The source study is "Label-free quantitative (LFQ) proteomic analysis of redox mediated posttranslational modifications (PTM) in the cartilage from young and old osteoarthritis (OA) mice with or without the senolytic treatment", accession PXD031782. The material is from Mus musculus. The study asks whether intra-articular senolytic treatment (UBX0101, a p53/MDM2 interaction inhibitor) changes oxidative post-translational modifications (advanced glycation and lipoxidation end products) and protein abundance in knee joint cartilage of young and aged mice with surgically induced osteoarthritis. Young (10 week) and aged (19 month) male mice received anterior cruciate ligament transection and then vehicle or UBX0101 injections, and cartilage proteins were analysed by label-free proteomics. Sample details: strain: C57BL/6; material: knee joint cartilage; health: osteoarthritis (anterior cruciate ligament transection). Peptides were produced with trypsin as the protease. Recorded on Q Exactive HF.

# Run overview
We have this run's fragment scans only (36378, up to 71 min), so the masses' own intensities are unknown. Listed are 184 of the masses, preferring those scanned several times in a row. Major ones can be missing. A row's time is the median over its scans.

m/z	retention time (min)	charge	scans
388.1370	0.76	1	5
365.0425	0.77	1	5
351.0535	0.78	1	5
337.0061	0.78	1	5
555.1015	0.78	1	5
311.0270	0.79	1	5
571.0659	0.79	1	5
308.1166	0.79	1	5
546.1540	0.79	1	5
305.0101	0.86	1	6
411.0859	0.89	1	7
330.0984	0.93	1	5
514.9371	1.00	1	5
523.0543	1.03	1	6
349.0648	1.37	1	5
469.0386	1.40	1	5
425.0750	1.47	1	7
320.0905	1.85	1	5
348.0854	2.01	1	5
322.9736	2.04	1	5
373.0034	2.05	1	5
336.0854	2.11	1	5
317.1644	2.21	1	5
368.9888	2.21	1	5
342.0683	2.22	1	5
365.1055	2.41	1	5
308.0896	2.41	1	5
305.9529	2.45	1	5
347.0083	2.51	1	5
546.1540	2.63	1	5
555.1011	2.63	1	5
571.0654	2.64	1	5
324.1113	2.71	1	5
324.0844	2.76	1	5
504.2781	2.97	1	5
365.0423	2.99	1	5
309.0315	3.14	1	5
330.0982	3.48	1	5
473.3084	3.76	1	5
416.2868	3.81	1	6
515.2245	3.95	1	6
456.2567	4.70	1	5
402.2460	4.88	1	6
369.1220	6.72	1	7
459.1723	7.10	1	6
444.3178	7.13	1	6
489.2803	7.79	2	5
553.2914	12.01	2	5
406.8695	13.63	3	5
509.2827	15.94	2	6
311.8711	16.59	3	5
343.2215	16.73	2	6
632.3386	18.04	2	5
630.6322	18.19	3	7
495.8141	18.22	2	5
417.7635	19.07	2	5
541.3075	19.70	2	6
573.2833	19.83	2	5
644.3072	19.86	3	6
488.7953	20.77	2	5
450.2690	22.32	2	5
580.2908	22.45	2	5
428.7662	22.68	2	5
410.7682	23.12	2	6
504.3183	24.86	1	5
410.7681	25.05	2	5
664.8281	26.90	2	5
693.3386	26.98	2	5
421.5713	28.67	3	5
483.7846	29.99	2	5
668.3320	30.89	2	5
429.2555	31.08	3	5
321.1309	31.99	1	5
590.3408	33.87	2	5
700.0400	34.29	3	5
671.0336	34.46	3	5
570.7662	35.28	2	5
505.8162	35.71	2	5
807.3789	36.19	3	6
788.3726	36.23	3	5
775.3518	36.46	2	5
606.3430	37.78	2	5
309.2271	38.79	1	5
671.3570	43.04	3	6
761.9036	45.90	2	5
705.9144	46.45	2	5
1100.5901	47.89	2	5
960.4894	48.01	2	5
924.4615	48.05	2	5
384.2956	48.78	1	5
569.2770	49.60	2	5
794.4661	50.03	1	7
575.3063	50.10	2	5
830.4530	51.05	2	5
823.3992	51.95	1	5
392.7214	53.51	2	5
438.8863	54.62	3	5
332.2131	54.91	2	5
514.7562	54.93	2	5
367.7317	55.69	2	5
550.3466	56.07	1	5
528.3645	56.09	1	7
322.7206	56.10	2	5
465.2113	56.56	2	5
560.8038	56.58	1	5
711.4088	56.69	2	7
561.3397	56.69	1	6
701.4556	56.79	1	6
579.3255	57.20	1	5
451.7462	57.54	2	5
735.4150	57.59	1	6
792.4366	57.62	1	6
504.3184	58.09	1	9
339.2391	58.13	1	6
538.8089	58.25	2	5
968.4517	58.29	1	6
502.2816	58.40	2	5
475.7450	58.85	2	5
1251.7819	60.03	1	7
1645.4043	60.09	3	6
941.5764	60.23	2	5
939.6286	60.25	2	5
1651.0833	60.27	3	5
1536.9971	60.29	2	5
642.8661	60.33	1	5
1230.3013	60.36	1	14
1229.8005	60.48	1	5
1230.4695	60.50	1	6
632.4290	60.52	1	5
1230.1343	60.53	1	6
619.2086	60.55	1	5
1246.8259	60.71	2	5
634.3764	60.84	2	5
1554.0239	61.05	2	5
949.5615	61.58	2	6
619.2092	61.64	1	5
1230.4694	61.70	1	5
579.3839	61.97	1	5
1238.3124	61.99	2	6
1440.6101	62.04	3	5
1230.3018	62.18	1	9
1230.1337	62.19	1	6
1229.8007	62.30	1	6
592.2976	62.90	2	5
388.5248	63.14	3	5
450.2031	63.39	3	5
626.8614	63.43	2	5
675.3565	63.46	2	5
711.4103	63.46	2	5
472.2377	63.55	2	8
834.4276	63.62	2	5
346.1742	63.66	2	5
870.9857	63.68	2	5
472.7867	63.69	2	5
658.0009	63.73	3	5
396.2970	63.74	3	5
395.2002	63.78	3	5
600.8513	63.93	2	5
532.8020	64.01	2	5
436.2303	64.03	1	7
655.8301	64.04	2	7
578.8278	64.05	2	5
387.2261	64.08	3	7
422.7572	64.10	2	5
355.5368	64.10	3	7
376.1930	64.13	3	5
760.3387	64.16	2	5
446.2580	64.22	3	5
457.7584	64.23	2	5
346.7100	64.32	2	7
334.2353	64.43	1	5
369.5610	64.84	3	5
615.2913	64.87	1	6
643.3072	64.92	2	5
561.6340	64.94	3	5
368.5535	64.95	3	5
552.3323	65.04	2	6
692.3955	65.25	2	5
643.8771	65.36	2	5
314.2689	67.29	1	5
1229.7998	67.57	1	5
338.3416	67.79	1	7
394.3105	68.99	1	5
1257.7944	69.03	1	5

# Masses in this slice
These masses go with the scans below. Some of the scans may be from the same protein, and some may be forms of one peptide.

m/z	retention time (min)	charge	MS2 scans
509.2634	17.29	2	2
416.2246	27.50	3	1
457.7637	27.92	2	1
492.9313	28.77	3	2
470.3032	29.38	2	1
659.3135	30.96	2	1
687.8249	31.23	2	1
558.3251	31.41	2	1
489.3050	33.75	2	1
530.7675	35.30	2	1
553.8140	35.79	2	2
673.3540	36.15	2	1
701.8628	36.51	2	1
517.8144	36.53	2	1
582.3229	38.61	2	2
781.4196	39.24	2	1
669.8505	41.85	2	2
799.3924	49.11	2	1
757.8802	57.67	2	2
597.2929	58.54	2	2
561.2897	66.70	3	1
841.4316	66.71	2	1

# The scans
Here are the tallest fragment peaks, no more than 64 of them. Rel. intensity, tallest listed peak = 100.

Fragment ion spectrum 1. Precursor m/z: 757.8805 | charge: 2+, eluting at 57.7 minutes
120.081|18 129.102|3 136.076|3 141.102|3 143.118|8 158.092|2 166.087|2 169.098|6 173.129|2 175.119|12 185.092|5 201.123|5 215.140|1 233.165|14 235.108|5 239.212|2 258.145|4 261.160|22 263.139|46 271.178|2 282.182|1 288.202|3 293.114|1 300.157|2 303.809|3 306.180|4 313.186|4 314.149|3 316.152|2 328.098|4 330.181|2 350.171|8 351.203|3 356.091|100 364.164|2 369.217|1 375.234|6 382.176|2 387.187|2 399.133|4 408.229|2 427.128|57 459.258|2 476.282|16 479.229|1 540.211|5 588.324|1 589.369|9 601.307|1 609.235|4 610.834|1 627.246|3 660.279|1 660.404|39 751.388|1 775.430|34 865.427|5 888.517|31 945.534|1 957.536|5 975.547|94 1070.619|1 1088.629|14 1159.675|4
Sequences that fit:
* C(+39.99)DPALSLDAITSLR, 0.70
From: Collagenase 3 (Mmp13, P33435), if the peptide is right
What each peak is:
PA-CO internal	141.102
y1-NH3	158.092
PA internal	169.098
LS-CO internal	173.129
y1	175.119
LS internal	201.123
IT internal	215.140
y2-NH3	271.178
PAL internal	282.182
y2	288.202
LDA internal	300.157
SLD internal	316.152
a3	328.098
b3	356.091
y3	375.234
SLDA internal	387.187
a4	399.133
b4	427.128
y4-NH3	459.258
y4	476.282
b5	540.211
y5	589.369
b6-H2O	609.235
b6	627.246
y6	660.404
y7	775.430
y8	888.517
y9-H2O	957.536
y9	975.547
y10-H2O	1070.619
y10	1088.629
y11	1159.675

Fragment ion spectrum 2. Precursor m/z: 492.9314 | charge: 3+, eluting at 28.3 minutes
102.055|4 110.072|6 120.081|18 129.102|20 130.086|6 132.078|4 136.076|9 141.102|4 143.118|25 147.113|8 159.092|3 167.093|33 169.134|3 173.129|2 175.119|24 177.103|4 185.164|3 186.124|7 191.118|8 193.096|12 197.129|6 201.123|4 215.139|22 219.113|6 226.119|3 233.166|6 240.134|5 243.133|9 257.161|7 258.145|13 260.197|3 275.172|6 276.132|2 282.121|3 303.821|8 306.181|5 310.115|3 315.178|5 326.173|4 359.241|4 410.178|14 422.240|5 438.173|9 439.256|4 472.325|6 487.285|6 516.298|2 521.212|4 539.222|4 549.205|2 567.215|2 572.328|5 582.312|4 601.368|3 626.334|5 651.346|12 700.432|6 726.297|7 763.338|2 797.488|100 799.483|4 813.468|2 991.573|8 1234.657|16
Sequences that fit:
* LEAGDH(+57.02)PVELLAR, 0.75
From: SPARC (Sparc, P07214), if the peptide is right
What each peak is:
immonium E	102.055
immonium H	110.072
y1	175.119
a2	215.139
b2	243.133
PVE internal	326.173
y3	359.241
AGDH(+57.02) internal	438.173
PVEL internal	439.256
y4	472.325
y8-H2O²⁺	487.285
y10²⁺	582.312
y5	601.368
y6	700.432
y7	797.488
y8	991.573
y11	1234.657

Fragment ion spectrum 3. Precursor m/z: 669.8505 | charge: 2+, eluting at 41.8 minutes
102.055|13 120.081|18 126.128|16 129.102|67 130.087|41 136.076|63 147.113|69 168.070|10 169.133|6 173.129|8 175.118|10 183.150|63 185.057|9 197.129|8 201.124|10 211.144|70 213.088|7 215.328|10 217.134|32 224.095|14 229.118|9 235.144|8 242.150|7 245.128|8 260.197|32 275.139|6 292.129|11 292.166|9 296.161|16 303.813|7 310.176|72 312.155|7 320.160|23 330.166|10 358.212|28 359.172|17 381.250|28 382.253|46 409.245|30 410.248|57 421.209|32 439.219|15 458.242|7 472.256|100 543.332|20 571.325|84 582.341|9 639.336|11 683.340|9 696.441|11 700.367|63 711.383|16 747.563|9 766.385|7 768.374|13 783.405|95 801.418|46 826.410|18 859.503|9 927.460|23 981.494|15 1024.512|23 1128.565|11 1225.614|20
Sequences that fit:
* PLFNTDYDILK, 0.99
From: DNA polymerase delta subunit 3 (Pold3, Q9EQ28)
What each peak is:
immonium F	120.081
y1-H2O	129.102
y1-NH3	130.087
immonium Y	136.076
y1	147.113
a2	183.150
b2	211.144
y2	260.197
b3	358.212
b4	472.256
y8	981.494
y9	1128.565

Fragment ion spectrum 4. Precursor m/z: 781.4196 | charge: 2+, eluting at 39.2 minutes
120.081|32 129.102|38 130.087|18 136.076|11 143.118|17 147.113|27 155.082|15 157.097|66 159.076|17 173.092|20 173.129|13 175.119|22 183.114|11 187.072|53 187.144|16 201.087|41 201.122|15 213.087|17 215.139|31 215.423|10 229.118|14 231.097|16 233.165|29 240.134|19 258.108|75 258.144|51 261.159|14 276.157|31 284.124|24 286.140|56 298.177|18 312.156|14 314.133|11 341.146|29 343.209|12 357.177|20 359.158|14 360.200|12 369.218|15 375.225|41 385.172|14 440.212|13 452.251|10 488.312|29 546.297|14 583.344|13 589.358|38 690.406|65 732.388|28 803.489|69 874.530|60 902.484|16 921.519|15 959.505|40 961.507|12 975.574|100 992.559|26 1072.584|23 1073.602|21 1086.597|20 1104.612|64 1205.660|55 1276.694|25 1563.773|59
Sequences that fit:
* VGEATETALTTLVEK, 0.99
From: Sarcoplasmic/endoplasmic reticulum calcium ATPase 1 (Atp2a1, Q8R429)
What each peak is:
a2	129.102
y1-NH3	130.087
y1	147.113
AT-H2O internal	155.082
b2	157.097
GE-CO internal	159.076
AT internal	173.092
GE internal	187.072
LT-CO internal	187.144
EA internal	201.087
VE-CO internal	201.122
TE-H2O internal	213.087
LT internal	215.139
VE internal	229.118
TE internal	231.097
GEA internal	258.108
a3	258.144
y2	276.157
b3	286.140
b4	357.177
GEAT internal	359.158
y3	375.225
b5-H2O	440.212
y4	488.312
y5	589.358
y6	690.406
y7	803.489
y8	874.530
y9	975.574
y10-H2O	1086.597
y10	1104.612
y11	1205.660
y12	1276.694

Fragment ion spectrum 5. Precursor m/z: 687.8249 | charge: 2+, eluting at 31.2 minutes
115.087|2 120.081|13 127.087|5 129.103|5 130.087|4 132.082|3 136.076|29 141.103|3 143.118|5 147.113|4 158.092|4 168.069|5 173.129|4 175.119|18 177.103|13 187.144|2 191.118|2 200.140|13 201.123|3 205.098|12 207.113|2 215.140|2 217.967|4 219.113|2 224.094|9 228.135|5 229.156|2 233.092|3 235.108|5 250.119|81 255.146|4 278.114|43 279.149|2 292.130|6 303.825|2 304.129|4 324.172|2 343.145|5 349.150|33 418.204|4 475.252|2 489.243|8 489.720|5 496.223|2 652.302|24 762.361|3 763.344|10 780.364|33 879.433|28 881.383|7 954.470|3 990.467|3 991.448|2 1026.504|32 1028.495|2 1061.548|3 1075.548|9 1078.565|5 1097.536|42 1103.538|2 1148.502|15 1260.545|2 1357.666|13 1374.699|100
Sequences that fit:
* (+57.02)-GYAFVQYANER, 0.60
From: RNA-binding protein Raly (Raly, Q64012), if the peptide is right
What each peak is:
immonium F	120.081
immonium Y	136.076
y1-NH3	158.092
y1	175.119
AF-CO internal	191.118
VQ-CO internal	200.140
YA-CO internal	207.113
AF internal	219.113
VQ internal	228.135
YA internal	235.108
a2	250.119
b2	278.114
QY internal	292.130
b3	349.150
y3	418.204
y4	489.243
b4	496.223
y5	652.302
y6-H2O	762.361
y6-NH3	763.344
y6	780.364
y7	879.433
y8	1026.504
y9	1097.536

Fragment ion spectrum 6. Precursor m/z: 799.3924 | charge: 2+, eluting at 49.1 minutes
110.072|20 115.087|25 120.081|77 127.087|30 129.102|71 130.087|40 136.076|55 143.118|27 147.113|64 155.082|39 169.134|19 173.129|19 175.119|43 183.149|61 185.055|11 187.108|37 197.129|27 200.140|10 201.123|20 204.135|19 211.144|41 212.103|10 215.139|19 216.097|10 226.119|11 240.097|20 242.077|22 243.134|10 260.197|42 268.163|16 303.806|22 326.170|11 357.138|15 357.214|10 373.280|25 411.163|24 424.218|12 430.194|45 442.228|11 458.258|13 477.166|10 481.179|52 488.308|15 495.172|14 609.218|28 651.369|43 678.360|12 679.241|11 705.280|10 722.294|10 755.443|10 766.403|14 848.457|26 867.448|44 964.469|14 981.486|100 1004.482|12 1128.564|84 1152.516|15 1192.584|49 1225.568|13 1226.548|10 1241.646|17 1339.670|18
Against scan 3, the neutral mass is about 259.08 Da heavier. Shared peaks include scan 3's y1, y2, y8 and y9.
Sequences that fit:
* DSGPLFNTDYDILK, 0.99
From: DNA polymerase delta subunit 3 (Pold3, Q9EQ28)
What each peak is:
immonium F	120.081
y1-H2O	129.102
y1-NH3	130.087
immonium Y	136.076
y1	147.113
b2-H2O	185.055
b3-H2O	242.077
y2	260.197
GPL internal	268.163
b4	357.138
y3	373.280
y4	488.308
TDYD internal	495.172
y5	651.369
y6	766.403
y7	867.448
y8-NH3	964.469
y8	981.486
y9	1128.564
y10	1241.646

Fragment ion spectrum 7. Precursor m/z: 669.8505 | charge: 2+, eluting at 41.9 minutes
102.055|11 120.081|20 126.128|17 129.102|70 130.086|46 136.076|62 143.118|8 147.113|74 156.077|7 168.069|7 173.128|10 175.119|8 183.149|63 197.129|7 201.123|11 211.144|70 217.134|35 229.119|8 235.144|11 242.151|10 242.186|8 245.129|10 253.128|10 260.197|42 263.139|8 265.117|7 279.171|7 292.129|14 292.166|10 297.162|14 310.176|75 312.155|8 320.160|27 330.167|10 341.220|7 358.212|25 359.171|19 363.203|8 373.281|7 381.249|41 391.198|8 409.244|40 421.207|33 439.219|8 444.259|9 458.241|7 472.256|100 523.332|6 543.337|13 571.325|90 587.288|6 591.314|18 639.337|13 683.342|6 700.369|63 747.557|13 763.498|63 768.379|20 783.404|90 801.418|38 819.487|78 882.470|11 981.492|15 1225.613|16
Same precursor as scan 3 and at about the same time. The peaks in common include scan 3's b2, b3, b4, y1, y2 and y8.
Sequences that fit:
* PLFNTDYDILK, 0.99
From: DNA polymerase delta subunit 3 (Pold3, Q9EQ28)
What each peak is:
immonium F	120.081
y1-H2O	129.102
y1-NH3	130.086
immonium Y	136.076
y1	147.113
a2	183.149
b2	211.144
y2-H2O	242.186
y2	260.197
b3	358.212
y3	373.281
a4	444.259
b4	472.256
y8	981.492

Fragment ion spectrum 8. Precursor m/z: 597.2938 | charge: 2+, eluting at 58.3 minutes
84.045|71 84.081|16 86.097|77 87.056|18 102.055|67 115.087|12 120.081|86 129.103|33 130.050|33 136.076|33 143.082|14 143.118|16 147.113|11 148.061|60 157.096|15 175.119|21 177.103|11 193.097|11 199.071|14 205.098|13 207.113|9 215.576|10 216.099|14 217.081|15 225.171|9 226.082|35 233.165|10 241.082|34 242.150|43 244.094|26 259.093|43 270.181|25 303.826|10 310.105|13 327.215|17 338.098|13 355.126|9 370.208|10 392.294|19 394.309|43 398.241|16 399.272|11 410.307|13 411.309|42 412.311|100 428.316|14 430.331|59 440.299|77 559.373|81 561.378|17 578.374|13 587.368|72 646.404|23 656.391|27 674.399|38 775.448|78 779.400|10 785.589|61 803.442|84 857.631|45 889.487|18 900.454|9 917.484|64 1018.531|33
Sequences that fit:
* RIGIFSENEE, 0.99
From: Sarcoplasmic/endoplasmic reticulum calcium ATPase 1 (Atp2a1, Q8R429)
What each peak is:
immonium E-H2O	84.045
immonium L/I	86.097
immonium N	87.056
immonium E	102.055
immonium F	120.081
y1-H2O	130.050
y1	148.061
y2-H2O	259.093
b3	327.215
b4	440.299
a5	559.373
b5	587.368
a6	646.404
b6-H2O	656.391
b6	674.399
a7	775.448
b7	803.442
a8	889.487
b8-NH3	900.454
b8	917.484

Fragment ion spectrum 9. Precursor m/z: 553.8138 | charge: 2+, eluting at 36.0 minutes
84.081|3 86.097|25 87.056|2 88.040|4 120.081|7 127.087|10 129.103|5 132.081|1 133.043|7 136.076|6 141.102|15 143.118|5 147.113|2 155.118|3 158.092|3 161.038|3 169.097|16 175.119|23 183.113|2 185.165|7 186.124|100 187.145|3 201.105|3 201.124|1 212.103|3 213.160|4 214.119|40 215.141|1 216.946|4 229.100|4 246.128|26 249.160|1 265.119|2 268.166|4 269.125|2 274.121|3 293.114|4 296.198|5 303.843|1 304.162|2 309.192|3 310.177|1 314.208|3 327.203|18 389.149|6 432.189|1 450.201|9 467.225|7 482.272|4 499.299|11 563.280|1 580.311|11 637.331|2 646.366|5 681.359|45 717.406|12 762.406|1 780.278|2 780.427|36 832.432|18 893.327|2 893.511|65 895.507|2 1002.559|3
Sequences that fit:
* NVLVTLYER, 0.99
From: SPARC (Sparc, P07214)
What each peak is:
immonium L/I	86.097
a1	87.056
immonium Y	136.076
y1-NH3	158.092
y1	175.119
VT-H2O internal	183.113
VL-CO internal	185.165
a2	186.124
TL-CO internal	187.145
VT internal	201.124
VL internal	213.160
b2	214.119
TL internal	215.141
YE-CO internal	265.119
YE internal	293.114
LVT-H2O internal	296.198
y2	304.162
b3-H2O	309.192
b3-NH3	310.177
LVT internal	314.208
b3	327.203
y3-NH3	450.201
y3	467.225
y4-NH3	563.280
y4	580.311
y5	681.359
y6	780.427
y7	893.511

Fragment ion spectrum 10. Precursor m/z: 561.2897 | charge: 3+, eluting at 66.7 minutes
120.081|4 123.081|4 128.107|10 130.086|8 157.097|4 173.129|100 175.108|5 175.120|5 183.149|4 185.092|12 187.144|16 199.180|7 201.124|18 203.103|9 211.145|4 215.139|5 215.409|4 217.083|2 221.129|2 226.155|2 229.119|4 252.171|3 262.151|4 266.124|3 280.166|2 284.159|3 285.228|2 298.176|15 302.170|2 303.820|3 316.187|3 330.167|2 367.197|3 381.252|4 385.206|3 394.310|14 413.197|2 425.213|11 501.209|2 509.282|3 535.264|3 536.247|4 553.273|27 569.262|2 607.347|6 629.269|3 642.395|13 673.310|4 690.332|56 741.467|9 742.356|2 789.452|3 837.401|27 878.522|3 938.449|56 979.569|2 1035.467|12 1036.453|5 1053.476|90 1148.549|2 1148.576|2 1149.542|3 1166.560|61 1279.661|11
Sequences that fit:
* SITTIIDTFHQYSR, 0.99
From: Protein S100-A9 (S100a9, P31725)
What each peak is:
immonium F	120.081
a2	173.129
TT-CO internal	175.108
y1	175.120
TT-H2O internal	185.092
IT-CO internal	187.144
b2	201.124
TT internal	203.103
IT internal	215.139
DT internal	217.083
ID internal	229.119
y2	262.151
HQ internal	266.124
b3-H2O	284.159
ITT-H2O internal	298.176
b3	302.170
ITT internal	316.187
IDT internal	330.167
b4-H2O	385.206
FHQ internal	413.197
y3	425.213
DTFH internal	501.209
y4-H2O	535.264
y4-NH3	536.247
y4	553.273
y5-NH3	673.310
y5	690.332
y6	837.401
y7	938.449
y8-H2O	1035.467
y8-NH3	1036.453
y8	1053.476
y9-H2O	1148.549
y9-NH3	1149.542
y9	1166.560

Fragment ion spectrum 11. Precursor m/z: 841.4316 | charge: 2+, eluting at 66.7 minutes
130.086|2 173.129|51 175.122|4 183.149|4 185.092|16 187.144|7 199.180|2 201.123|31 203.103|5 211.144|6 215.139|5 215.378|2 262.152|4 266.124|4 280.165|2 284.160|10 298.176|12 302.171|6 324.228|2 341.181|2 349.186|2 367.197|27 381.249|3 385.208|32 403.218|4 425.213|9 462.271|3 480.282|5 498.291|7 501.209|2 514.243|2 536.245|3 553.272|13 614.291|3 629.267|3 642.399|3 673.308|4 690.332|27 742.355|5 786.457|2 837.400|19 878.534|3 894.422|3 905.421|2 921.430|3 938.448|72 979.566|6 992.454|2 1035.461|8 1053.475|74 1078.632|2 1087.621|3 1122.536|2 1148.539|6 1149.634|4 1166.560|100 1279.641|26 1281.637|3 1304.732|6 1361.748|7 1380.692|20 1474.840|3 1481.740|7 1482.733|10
Same neutral mass as scan 10, in a different charge state and at about the same time. Shared peaks include scan 10's y2, y3, y4, y5, y6, y7, y8 and y9.
Sequences that fit:
* SITTIIDTFHQYSR, 0.99
From: Protein S100-A9 (S100a9, P31725)
What each peak is:
a2	173.129
y1	175.122
TT-H2O internal	185.092
IT-CO internal	187.144
b2	201.123
TT internal	203.103
IT internal	215.139
y2	262.152
HQ internal	266.124
b3-H2O	284.160
b3	302.171
b4-H2O	385.208
b4	403.218
y3	425.213
b5-H2O	498.291
DTFH internal	501.209
TFHQ internal	514.243
y4-NH3	536.245
y4	553.272
y5-NH3	673.308
y5	690.332
y6	837.400
y7-NH3	921.430
y7	938.448
y8-H2O	1035.461
y8	1053.475
y9-H2O	1148.539
y9	1166.560
y10	1279.641
y11	1380.692
y12	1481.740
y12+i	1482.733

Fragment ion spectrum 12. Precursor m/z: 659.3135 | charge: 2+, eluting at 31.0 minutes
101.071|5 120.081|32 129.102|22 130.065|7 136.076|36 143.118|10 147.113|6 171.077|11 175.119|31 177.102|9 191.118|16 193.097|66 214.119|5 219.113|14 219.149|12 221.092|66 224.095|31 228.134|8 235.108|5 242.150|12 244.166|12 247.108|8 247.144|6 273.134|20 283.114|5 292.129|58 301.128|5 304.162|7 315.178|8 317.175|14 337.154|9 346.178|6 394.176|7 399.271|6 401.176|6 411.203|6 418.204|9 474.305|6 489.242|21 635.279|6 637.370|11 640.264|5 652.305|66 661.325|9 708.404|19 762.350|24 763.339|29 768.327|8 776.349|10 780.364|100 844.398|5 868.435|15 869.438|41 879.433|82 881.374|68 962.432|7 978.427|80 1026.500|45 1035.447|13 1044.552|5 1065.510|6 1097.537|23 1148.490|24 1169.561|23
Sequences that fit:
* GYAFVQYANER, 0.99
From: RNA-binding protein Raly (Raly, Q64012)
What each peak is:
immonium Q	101.071
immonium F	120.081
immonium Y	136.076
y1	175.119
AF-CO internal	191.118
a2	193.097
AF internal	219.113
FV-CO internal	219.149
b2	221.092
VQ internal	228.134
YA internal	235.108
FV internal	247.144
b3	292.129
y2	304.162
y3-NH3	401.176
y3	418.204
y4	489.242
y5-NH3	635.279
y5	652.305
y6-H2O	762.350
y6-NH3	763.339
y6	780.364
y7	879.433
y8	1026.500
y9	1097.537

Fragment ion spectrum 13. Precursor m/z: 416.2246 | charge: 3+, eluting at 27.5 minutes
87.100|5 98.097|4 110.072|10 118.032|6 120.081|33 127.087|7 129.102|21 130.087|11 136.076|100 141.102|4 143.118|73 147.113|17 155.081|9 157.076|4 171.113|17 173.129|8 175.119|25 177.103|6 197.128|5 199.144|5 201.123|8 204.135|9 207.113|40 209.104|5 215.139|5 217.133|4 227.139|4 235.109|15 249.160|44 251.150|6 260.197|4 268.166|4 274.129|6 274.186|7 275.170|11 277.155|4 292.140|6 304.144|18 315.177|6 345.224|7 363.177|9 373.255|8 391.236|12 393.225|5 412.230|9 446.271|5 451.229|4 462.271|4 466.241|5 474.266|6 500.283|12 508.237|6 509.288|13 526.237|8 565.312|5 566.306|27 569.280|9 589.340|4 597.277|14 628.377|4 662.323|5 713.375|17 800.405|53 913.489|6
Sequences that fit:
* VAYISFGPHAGK, 0.99
From: Large ribosomal subunit protein eL14 (Rpl14, Q9CR57)
What each peak is:
immonium H	110.072
immonium F	120.081
GP-CO internal	127.087
y1-H2O	129.102
y1-NH3	130.087
immonium Y	136.076
a2	143.118
y1	147.113
GP internal	155.081
b2	171.113
IS-CO internal	173.129
IS internal	201.123
y2	204.135
AY-CO internal	207.113
HA internal	209.104
AY internal	235.109
YI-CO internal	249.160
y3	275.170
YI internal	277.155
GPH internal	292.140
GPHA internal	363.177
y4	412.230
y5	509.288
y6	566.306
y7	713.375
y8	800.405
y9	913.489

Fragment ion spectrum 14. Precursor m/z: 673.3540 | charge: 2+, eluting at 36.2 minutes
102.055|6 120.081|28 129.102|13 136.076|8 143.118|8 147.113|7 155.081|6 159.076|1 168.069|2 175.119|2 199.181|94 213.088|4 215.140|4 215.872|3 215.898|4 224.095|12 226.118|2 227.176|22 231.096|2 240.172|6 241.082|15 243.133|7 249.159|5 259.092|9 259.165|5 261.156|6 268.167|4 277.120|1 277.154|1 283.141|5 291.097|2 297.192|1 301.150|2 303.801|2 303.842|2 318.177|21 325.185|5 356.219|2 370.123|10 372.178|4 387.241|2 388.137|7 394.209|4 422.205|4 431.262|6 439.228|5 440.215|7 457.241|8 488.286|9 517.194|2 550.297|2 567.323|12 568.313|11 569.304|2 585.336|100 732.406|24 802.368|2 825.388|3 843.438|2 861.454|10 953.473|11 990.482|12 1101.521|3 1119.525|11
Sequences that fit:
* LIEEEFPGIGNK, 0.99
From: Collagenase 3 (Mmp13, P33435)
What each peak is:
immonium E	102.055
immonium F	120.081
y1-H2O	129.102
y1	147.113
PG internal	155.081
a2	199.181
IE-CO internal	215.140
b2	227.176
EE-CO internal	231.096
EE-H2O internal	241.082
IE internal	243.133
EE internal	259.092
y2	261.156
PGI internal	268.167
EF internal	277.120
y3-NH3	301.150
y3	318.177
PGIG internal	325.185
b3	356.219
EEE-H2O internal	370.123
IEE internal	372.178
EEE internal	388.137
y4	431.262
PGIGN internal	439.228
y5	488.286
y6-NH3	568.313
y6	585.336
y7	732.406
y8-H2O	843.438
y8	861.454
y9	990.482
y10-H2O	1101.521
y10	1119.525

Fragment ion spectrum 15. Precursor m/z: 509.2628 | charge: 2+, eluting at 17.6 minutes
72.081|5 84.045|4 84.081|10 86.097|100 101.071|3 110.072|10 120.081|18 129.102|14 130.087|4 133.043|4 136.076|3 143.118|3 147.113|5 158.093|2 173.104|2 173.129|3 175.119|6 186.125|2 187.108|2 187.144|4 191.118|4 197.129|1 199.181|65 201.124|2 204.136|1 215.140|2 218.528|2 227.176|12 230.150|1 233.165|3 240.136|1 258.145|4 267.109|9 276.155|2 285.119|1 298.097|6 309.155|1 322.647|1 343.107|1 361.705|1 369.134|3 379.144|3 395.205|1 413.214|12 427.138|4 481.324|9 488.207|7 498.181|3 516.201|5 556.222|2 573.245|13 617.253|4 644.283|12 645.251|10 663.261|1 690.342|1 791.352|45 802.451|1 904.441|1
Sequences that fit:
* LIFAC(+57.02)HEK, 0.99
From: Protein S100-A9 (S100a9, P31725)
What each peak is:
immonium E-H2O	84.045
immonium K-NH3	84.081
immonium L/I	86.097
immonium H	110.072
immonium F	120.081
y1-H2O	129.102
y1-NH3	130.087
immonium C(cam)	133.043
y1	147.113
a2	199.181
b2	227.176
y2-H2O	258.145
HE internal	267.109
y2	276.155
C(+57.02)H internal	298.097
y5²⁺	322.647
AC(+57.02)H internal	369.134
FAC(+57.02) internal	379.144
y3-H2O	395.205
y3	413.214
C(+57.02)HE internal	427.138
AC(+57.02)HE internal	498.181
FAC(+57.02)H internal	516.201
y4-NH3	556.222
y4	573.245
y5	644.283
y6	791.352
y7	904.441

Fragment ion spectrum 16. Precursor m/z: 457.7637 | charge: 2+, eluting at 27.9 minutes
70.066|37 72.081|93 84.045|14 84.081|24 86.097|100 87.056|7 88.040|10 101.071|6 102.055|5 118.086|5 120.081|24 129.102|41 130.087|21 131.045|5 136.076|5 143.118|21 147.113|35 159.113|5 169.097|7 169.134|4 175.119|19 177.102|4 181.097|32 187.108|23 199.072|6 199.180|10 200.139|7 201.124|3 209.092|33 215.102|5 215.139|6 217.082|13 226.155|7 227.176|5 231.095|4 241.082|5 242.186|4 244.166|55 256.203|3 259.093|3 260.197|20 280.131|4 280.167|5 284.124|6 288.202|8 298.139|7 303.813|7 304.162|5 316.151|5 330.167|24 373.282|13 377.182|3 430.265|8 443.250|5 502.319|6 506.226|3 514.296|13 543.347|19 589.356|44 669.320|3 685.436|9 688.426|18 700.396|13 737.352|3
Sequences that fit: none found

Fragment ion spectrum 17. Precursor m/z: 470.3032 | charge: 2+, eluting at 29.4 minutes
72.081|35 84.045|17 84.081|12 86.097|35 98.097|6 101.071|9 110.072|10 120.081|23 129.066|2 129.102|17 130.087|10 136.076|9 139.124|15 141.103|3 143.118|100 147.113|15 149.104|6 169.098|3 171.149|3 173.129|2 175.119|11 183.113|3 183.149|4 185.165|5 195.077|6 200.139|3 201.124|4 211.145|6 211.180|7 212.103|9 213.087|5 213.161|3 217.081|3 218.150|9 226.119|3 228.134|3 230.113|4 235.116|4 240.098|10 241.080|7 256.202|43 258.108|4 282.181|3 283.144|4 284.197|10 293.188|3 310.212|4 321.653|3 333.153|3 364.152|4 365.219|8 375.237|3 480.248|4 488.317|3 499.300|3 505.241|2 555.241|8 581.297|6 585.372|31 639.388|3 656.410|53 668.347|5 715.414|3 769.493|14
Sequences that fit:
* (+57.02)-IIAPLVTR, 0.85
From: Procollagen-lysine,2-oxoglutarate 5-dioxygenase 2 (Plod2, Q9R0B9)
What each peak is:
immonium V	72.081
immonium L/I	86.097
AP-CO internal	141.103
a1	143.118
AP internal	169.098
VT-CO internal	173.129
y1	175.119
VT-H2O internal	183.113
PL-CO internal	183.149
LV-CO internal	185.165
VT internal	201.124
PL internal	211.145
LV internal	213.161
a2	256.202
IAP internal	282.181
b2	284.197
y5²⁺	293.188
PLV internal	310.212
y3	375.237
y4	488.317
y5	585.372
y6-NH3	639.388
y6	656.410
y7	769.493

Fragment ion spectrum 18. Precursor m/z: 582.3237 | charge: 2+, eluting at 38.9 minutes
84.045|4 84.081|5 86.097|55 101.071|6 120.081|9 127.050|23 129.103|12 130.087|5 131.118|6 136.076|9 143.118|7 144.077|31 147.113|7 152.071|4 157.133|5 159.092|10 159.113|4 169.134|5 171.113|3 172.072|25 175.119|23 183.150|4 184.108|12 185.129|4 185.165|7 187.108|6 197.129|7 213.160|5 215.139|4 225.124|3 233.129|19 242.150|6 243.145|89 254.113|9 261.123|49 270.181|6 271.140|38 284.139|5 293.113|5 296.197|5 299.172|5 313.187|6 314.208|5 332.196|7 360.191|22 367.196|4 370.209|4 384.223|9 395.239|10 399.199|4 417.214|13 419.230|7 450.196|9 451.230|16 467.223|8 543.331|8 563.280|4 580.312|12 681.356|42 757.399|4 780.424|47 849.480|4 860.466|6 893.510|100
Relative to scan 9, the neutral mass is about 57.02 Da heavier. Recurring here: scan 9's y1, y3, y4, y5, y6 and y7. Shifted by that mass: scan 9's b2 to 271.140, b3 to 384.223.
Sequences that fit:
* (+57.02)-NVLVTLYER, 0.80
From: SPARC (Sparc, P07214), if the peptide is right
What each peak is:
immonium E-H2O	84.045
immonium L/I	86.097
immonium Y	136.076
a1	144.077
b1	172.072
y1	175.119
VL-CO internal	185.165
TL-H2O internal	197.129
VL internal	213.160
TL internal	215.139
a2	243.145
b2-NH3	254.113
b2	271.140
YE internal	293.113
LVT-H2O internal	296.197
LVT internal	314.208
b3-NH3	367.196
b3	384.223
y3-NH3	450.196
y3	467.223
y4-NH3	563.280
y4	580.312
y5	681.356
y6	780.424
y7	893.510

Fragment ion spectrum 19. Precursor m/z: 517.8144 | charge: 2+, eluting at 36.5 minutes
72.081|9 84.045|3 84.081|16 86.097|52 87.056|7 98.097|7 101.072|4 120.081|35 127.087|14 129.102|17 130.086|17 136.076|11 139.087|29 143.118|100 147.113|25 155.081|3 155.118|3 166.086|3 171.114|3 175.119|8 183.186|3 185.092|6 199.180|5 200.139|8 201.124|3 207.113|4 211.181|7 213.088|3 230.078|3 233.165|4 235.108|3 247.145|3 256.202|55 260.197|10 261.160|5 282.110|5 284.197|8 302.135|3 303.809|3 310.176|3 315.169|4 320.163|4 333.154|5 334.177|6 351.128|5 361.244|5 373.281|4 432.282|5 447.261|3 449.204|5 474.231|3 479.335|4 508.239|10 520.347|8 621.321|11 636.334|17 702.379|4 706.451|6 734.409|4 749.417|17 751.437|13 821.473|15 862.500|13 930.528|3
Sequences that fit:
* (+57.02)-LLGYVATLK, 0.70
From: Cold shock domain-containing protein E1 (Csde1, Q91W50), if the peptide is right
What each peak is:
immonium V	72.081
immonium K-NH3	84.081
immonium L/I	86.097
y1-H2O	129.102
y1-NH3	130.086
immonium Y	136.076
a1	143.118
y1	147.113
b1	171.114
a2	256.202
y2	260.197
b2	284.197
GYV internal	320.163
LGY internal	334.177
y3	361.244
y4	432.282
y7-NH3	734.409
y7	751.437

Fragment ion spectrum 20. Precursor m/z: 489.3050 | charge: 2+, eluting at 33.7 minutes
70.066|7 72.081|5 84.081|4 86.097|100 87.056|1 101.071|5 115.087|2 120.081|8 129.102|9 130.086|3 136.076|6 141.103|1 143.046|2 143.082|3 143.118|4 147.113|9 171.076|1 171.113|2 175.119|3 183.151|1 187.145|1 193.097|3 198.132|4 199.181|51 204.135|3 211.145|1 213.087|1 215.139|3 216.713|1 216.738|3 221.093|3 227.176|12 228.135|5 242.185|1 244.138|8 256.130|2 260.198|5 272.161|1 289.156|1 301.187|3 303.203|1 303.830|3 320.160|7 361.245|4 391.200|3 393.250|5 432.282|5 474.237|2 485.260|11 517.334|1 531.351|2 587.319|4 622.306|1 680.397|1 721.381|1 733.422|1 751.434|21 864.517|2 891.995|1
Sequences that fit:
* LLGYVATLK, 0.99
From: Cold shock domain-containing protein E1 (Csde1, Q91W50)
What each peak is:
immonium V	72.081
immonium K-NH3	84.081
immonium L/I	86.097
y1-H2O	129.102
y1-NH3	130.086
immonium Y	136.076
LG-CO internal	143.118
y1	147.113
LG internal	171.113
TL-CO internal	187.145
GY-CO internal	193.097
a2	199.181
TL internal	215.139
GY internal	221.093
b2	227.176
y2-H2O	242.185
y2	260.198
VAT internal	272.161
GYV internal	320.160
y3	361.245
GYVA internal	391.200
y4	432.282
y5	531.351
y7-H2O	733.422
y7	751.434
y8	864.517

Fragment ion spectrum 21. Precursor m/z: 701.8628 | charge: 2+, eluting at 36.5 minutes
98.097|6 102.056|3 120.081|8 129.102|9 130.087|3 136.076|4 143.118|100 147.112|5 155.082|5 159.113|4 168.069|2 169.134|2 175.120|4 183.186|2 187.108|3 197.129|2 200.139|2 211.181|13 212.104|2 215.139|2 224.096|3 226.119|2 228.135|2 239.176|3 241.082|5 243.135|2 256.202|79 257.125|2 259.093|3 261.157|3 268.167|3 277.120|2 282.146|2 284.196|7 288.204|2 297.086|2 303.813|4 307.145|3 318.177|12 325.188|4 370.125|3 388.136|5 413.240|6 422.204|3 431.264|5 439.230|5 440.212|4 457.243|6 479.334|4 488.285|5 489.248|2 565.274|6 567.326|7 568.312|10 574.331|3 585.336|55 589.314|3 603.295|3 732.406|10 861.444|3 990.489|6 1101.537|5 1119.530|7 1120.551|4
Relative to scan 14, this peptide measures about 57.02 Da heavier. The peaks in common include scan 14's y3, y4, y5, y6, y7, y8, y9 and y10. Shifted by that mass: scan 14's b2 to 284.196, b3 to 413.240.
Sequences that fit:
* (+57.02)-LIEEEFPGIGNK, 0.75
From: Collagenase 3 (Mmp13, P33435), if the peptide is right
What each peak is:
immonium E	102.056
immonium F	120.081
y1-H2O	129.102
y1-NH3	130.087
a1	143.118
y1	147.112
PG internal	155.082
IE-CO internal	215.139
GIG internal	228.135
EE-H2O internal	241.082
IE internal	243.135
a2	256.202
EE internal	259.093
y2	261.157
PGI internal	268.167
EF internal	277.120
b2	284.196
y3	318.177
PGIG internal	325.188
EEE-H2O internal	370.125
EEE internal	388.136
b3	413.240
y4	431.264
PGIGN internal	439.230
y5	488.285
y6-NH3	568.312
y6	585.336
y7	732.406
y8	861.444
y9	990.489
y10-H2O	1101.537
y10	1119.530

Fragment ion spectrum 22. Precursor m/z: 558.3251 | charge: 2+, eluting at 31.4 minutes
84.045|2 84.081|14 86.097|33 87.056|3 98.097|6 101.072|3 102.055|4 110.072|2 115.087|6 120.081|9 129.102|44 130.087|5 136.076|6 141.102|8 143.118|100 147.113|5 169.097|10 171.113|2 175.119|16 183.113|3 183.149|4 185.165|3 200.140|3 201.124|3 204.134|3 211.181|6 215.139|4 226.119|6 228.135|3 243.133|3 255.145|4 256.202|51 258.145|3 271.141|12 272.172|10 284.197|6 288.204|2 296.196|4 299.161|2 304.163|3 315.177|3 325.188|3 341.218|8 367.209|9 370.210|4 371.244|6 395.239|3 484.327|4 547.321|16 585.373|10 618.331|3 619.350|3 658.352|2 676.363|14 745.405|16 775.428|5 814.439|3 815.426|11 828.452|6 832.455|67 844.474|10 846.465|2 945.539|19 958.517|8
Sequences that fit:
* (+57.02)-LLGVEGTTLR, 0.85
From: Unconventional myosin-Ic (Myo1c, Q9WTI7)
What each peak is:
immonium E-H2O	84.045
immonium L/I	86.097
immonium E	102.055
a1	143.118
b1	171.113
y1	175.119
TL internal	215.139
a2	256.202
b2	284.197
y2	288.204
b3	341.218
y3-H2O	371.244
y5	547.321
y6-H2O	658.352
y6	676.363
y7	775.428
y8-H2O	814.439
y8-NH3	815.426
b8	828.452
y8	832.455
y9	945.539

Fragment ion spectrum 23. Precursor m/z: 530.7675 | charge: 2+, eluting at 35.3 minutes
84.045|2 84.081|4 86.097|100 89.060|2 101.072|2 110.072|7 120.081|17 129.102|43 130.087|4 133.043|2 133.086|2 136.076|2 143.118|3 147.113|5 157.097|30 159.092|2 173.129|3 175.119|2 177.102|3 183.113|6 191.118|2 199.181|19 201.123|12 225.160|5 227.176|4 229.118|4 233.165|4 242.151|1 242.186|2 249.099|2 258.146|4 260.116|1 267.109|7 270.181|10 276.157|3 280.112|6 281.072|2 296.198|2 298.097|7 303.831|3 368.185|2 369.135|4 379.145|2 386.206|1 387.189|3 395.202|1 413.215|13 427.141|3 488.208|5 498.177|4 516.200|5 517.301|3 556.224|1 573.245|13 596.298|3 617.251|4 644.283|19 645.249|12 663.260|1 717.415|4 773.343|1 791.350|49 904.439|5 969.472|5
Relative to scan 15, this peptide measures about 43.01 Da heavier. Recurring here: that scan's y1, y2, y3, y4, y5, y6 and y7. Moved by the same mass: that scan's b2 to 270.181.
Sequences that fit:
* (+43.01)-LIFAC(+57.02)HEK, 0.90
From: Protein S100-A9 (S100a9, P31725)
What each peak is:
immonium E-H2O	84.045
immonium K-NH3	84.081
immonium L/I	86.097
immonium H	110.072
immonium F	120.081
a1	129.102
y1-NH3	130.087
immonium C(cam)	133.043
y1	147.113
b1	157.097
a2	242.186
HE-H2O internal	249.099
y2-H2O	258.146
HE internal	267.109
b2	270.181
y2	276.157
C(+57.02)H internal	298.097
AC(+57.02)H internal	369.135
FAC(+57.02) internal	379.145
y3-H2O	395.202
y3	413.215
C(+57.02)HE internal	427.141
AC(+57.02)HE internal	498.177
FAC(+57.02)H internal	516.200
y4-NH3	556.224
y4	573.245
y5	644.283
y6-H2O	773.343
y6	791.350
y7	904.439

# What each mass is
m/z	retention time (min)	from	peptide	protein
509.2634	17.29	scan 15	LIFAC(+57.02)HEK	S100a9
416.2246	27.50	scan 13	VAYISFGPHAGK	Rpl14
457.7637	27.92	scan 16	unlabelled	-
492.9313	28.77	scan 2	LEAGDH(+57.02)PVELLAR (uncertain)	Sparc, if the peptide is right
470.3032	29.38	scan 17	(+57.02)-IIAPLVTR	Plod2
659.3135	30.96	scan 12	GYAFVQYANER	Raly
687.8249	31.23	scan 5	(+57.02)-GYAFVQYANER (uncertain)	Raly, if the peptide is right
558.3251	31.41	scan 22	(+57.02)-LLGVEGTTLR	Myo1c
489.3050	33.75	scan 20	LLGYVATLK	Csde1
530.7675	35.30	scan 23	(+43.01)-LIFAC(+57.02)HEK	S100a9
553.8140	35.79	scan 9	NVLVTLYER	Sparc
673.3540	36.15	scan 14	LIEEEFPGIGNK	Mmp13
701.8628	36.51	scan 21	(+57.02)-LIEEEFPGIGNK (uncertain)	Mmp13, if the peptide is right
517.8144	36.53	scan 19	(+57.02)-LLGYVATLK (uncertain)	Csde1, if the peptide is right
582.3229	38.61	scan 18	(+57.02)-NVLVTLYER (uncertain)	Sparc, if the peptide is right
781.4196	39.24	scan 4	VGEATETALTTLVEK	Atp2a1
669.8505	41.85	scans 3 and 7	PLFNTDYDILK	Pold3
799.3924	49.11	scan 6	DSGPLFNTDYDILK	Pold3
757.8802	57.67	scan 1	C(+39.99)DPALSLDAITSLR (uncertain)	Mmp13, if the peptide is right
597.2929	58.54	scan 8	RIGIFSENEE	Atp2a1
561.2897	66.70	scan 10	SITTIIDTFHQYSR	S100a9
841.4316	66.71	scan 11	SITTIIDTFHQYSR	S100a9

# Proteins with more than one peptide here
- Scans 3, 6 and 7: 2 peptides of DNA polymerase delta subunit 3 (Pold3, Q9EQ28). These scans cover residues 110-123 of its 462 residues.
- Scans 4 and 8: 2 peptides of Sarcoplasmic/endoplasmic reticulum calcium ATPase 1 (Atp2a1, Q8R429). These scans cover residues 437-451 and 638-647 of its 994 residues.
- Scans 10, 11, 15 and 23: 2 peptides of Protein S100-A9 (S100a9, P31725). These scans cover residues 12-25 and 87-94 of its 113 residues.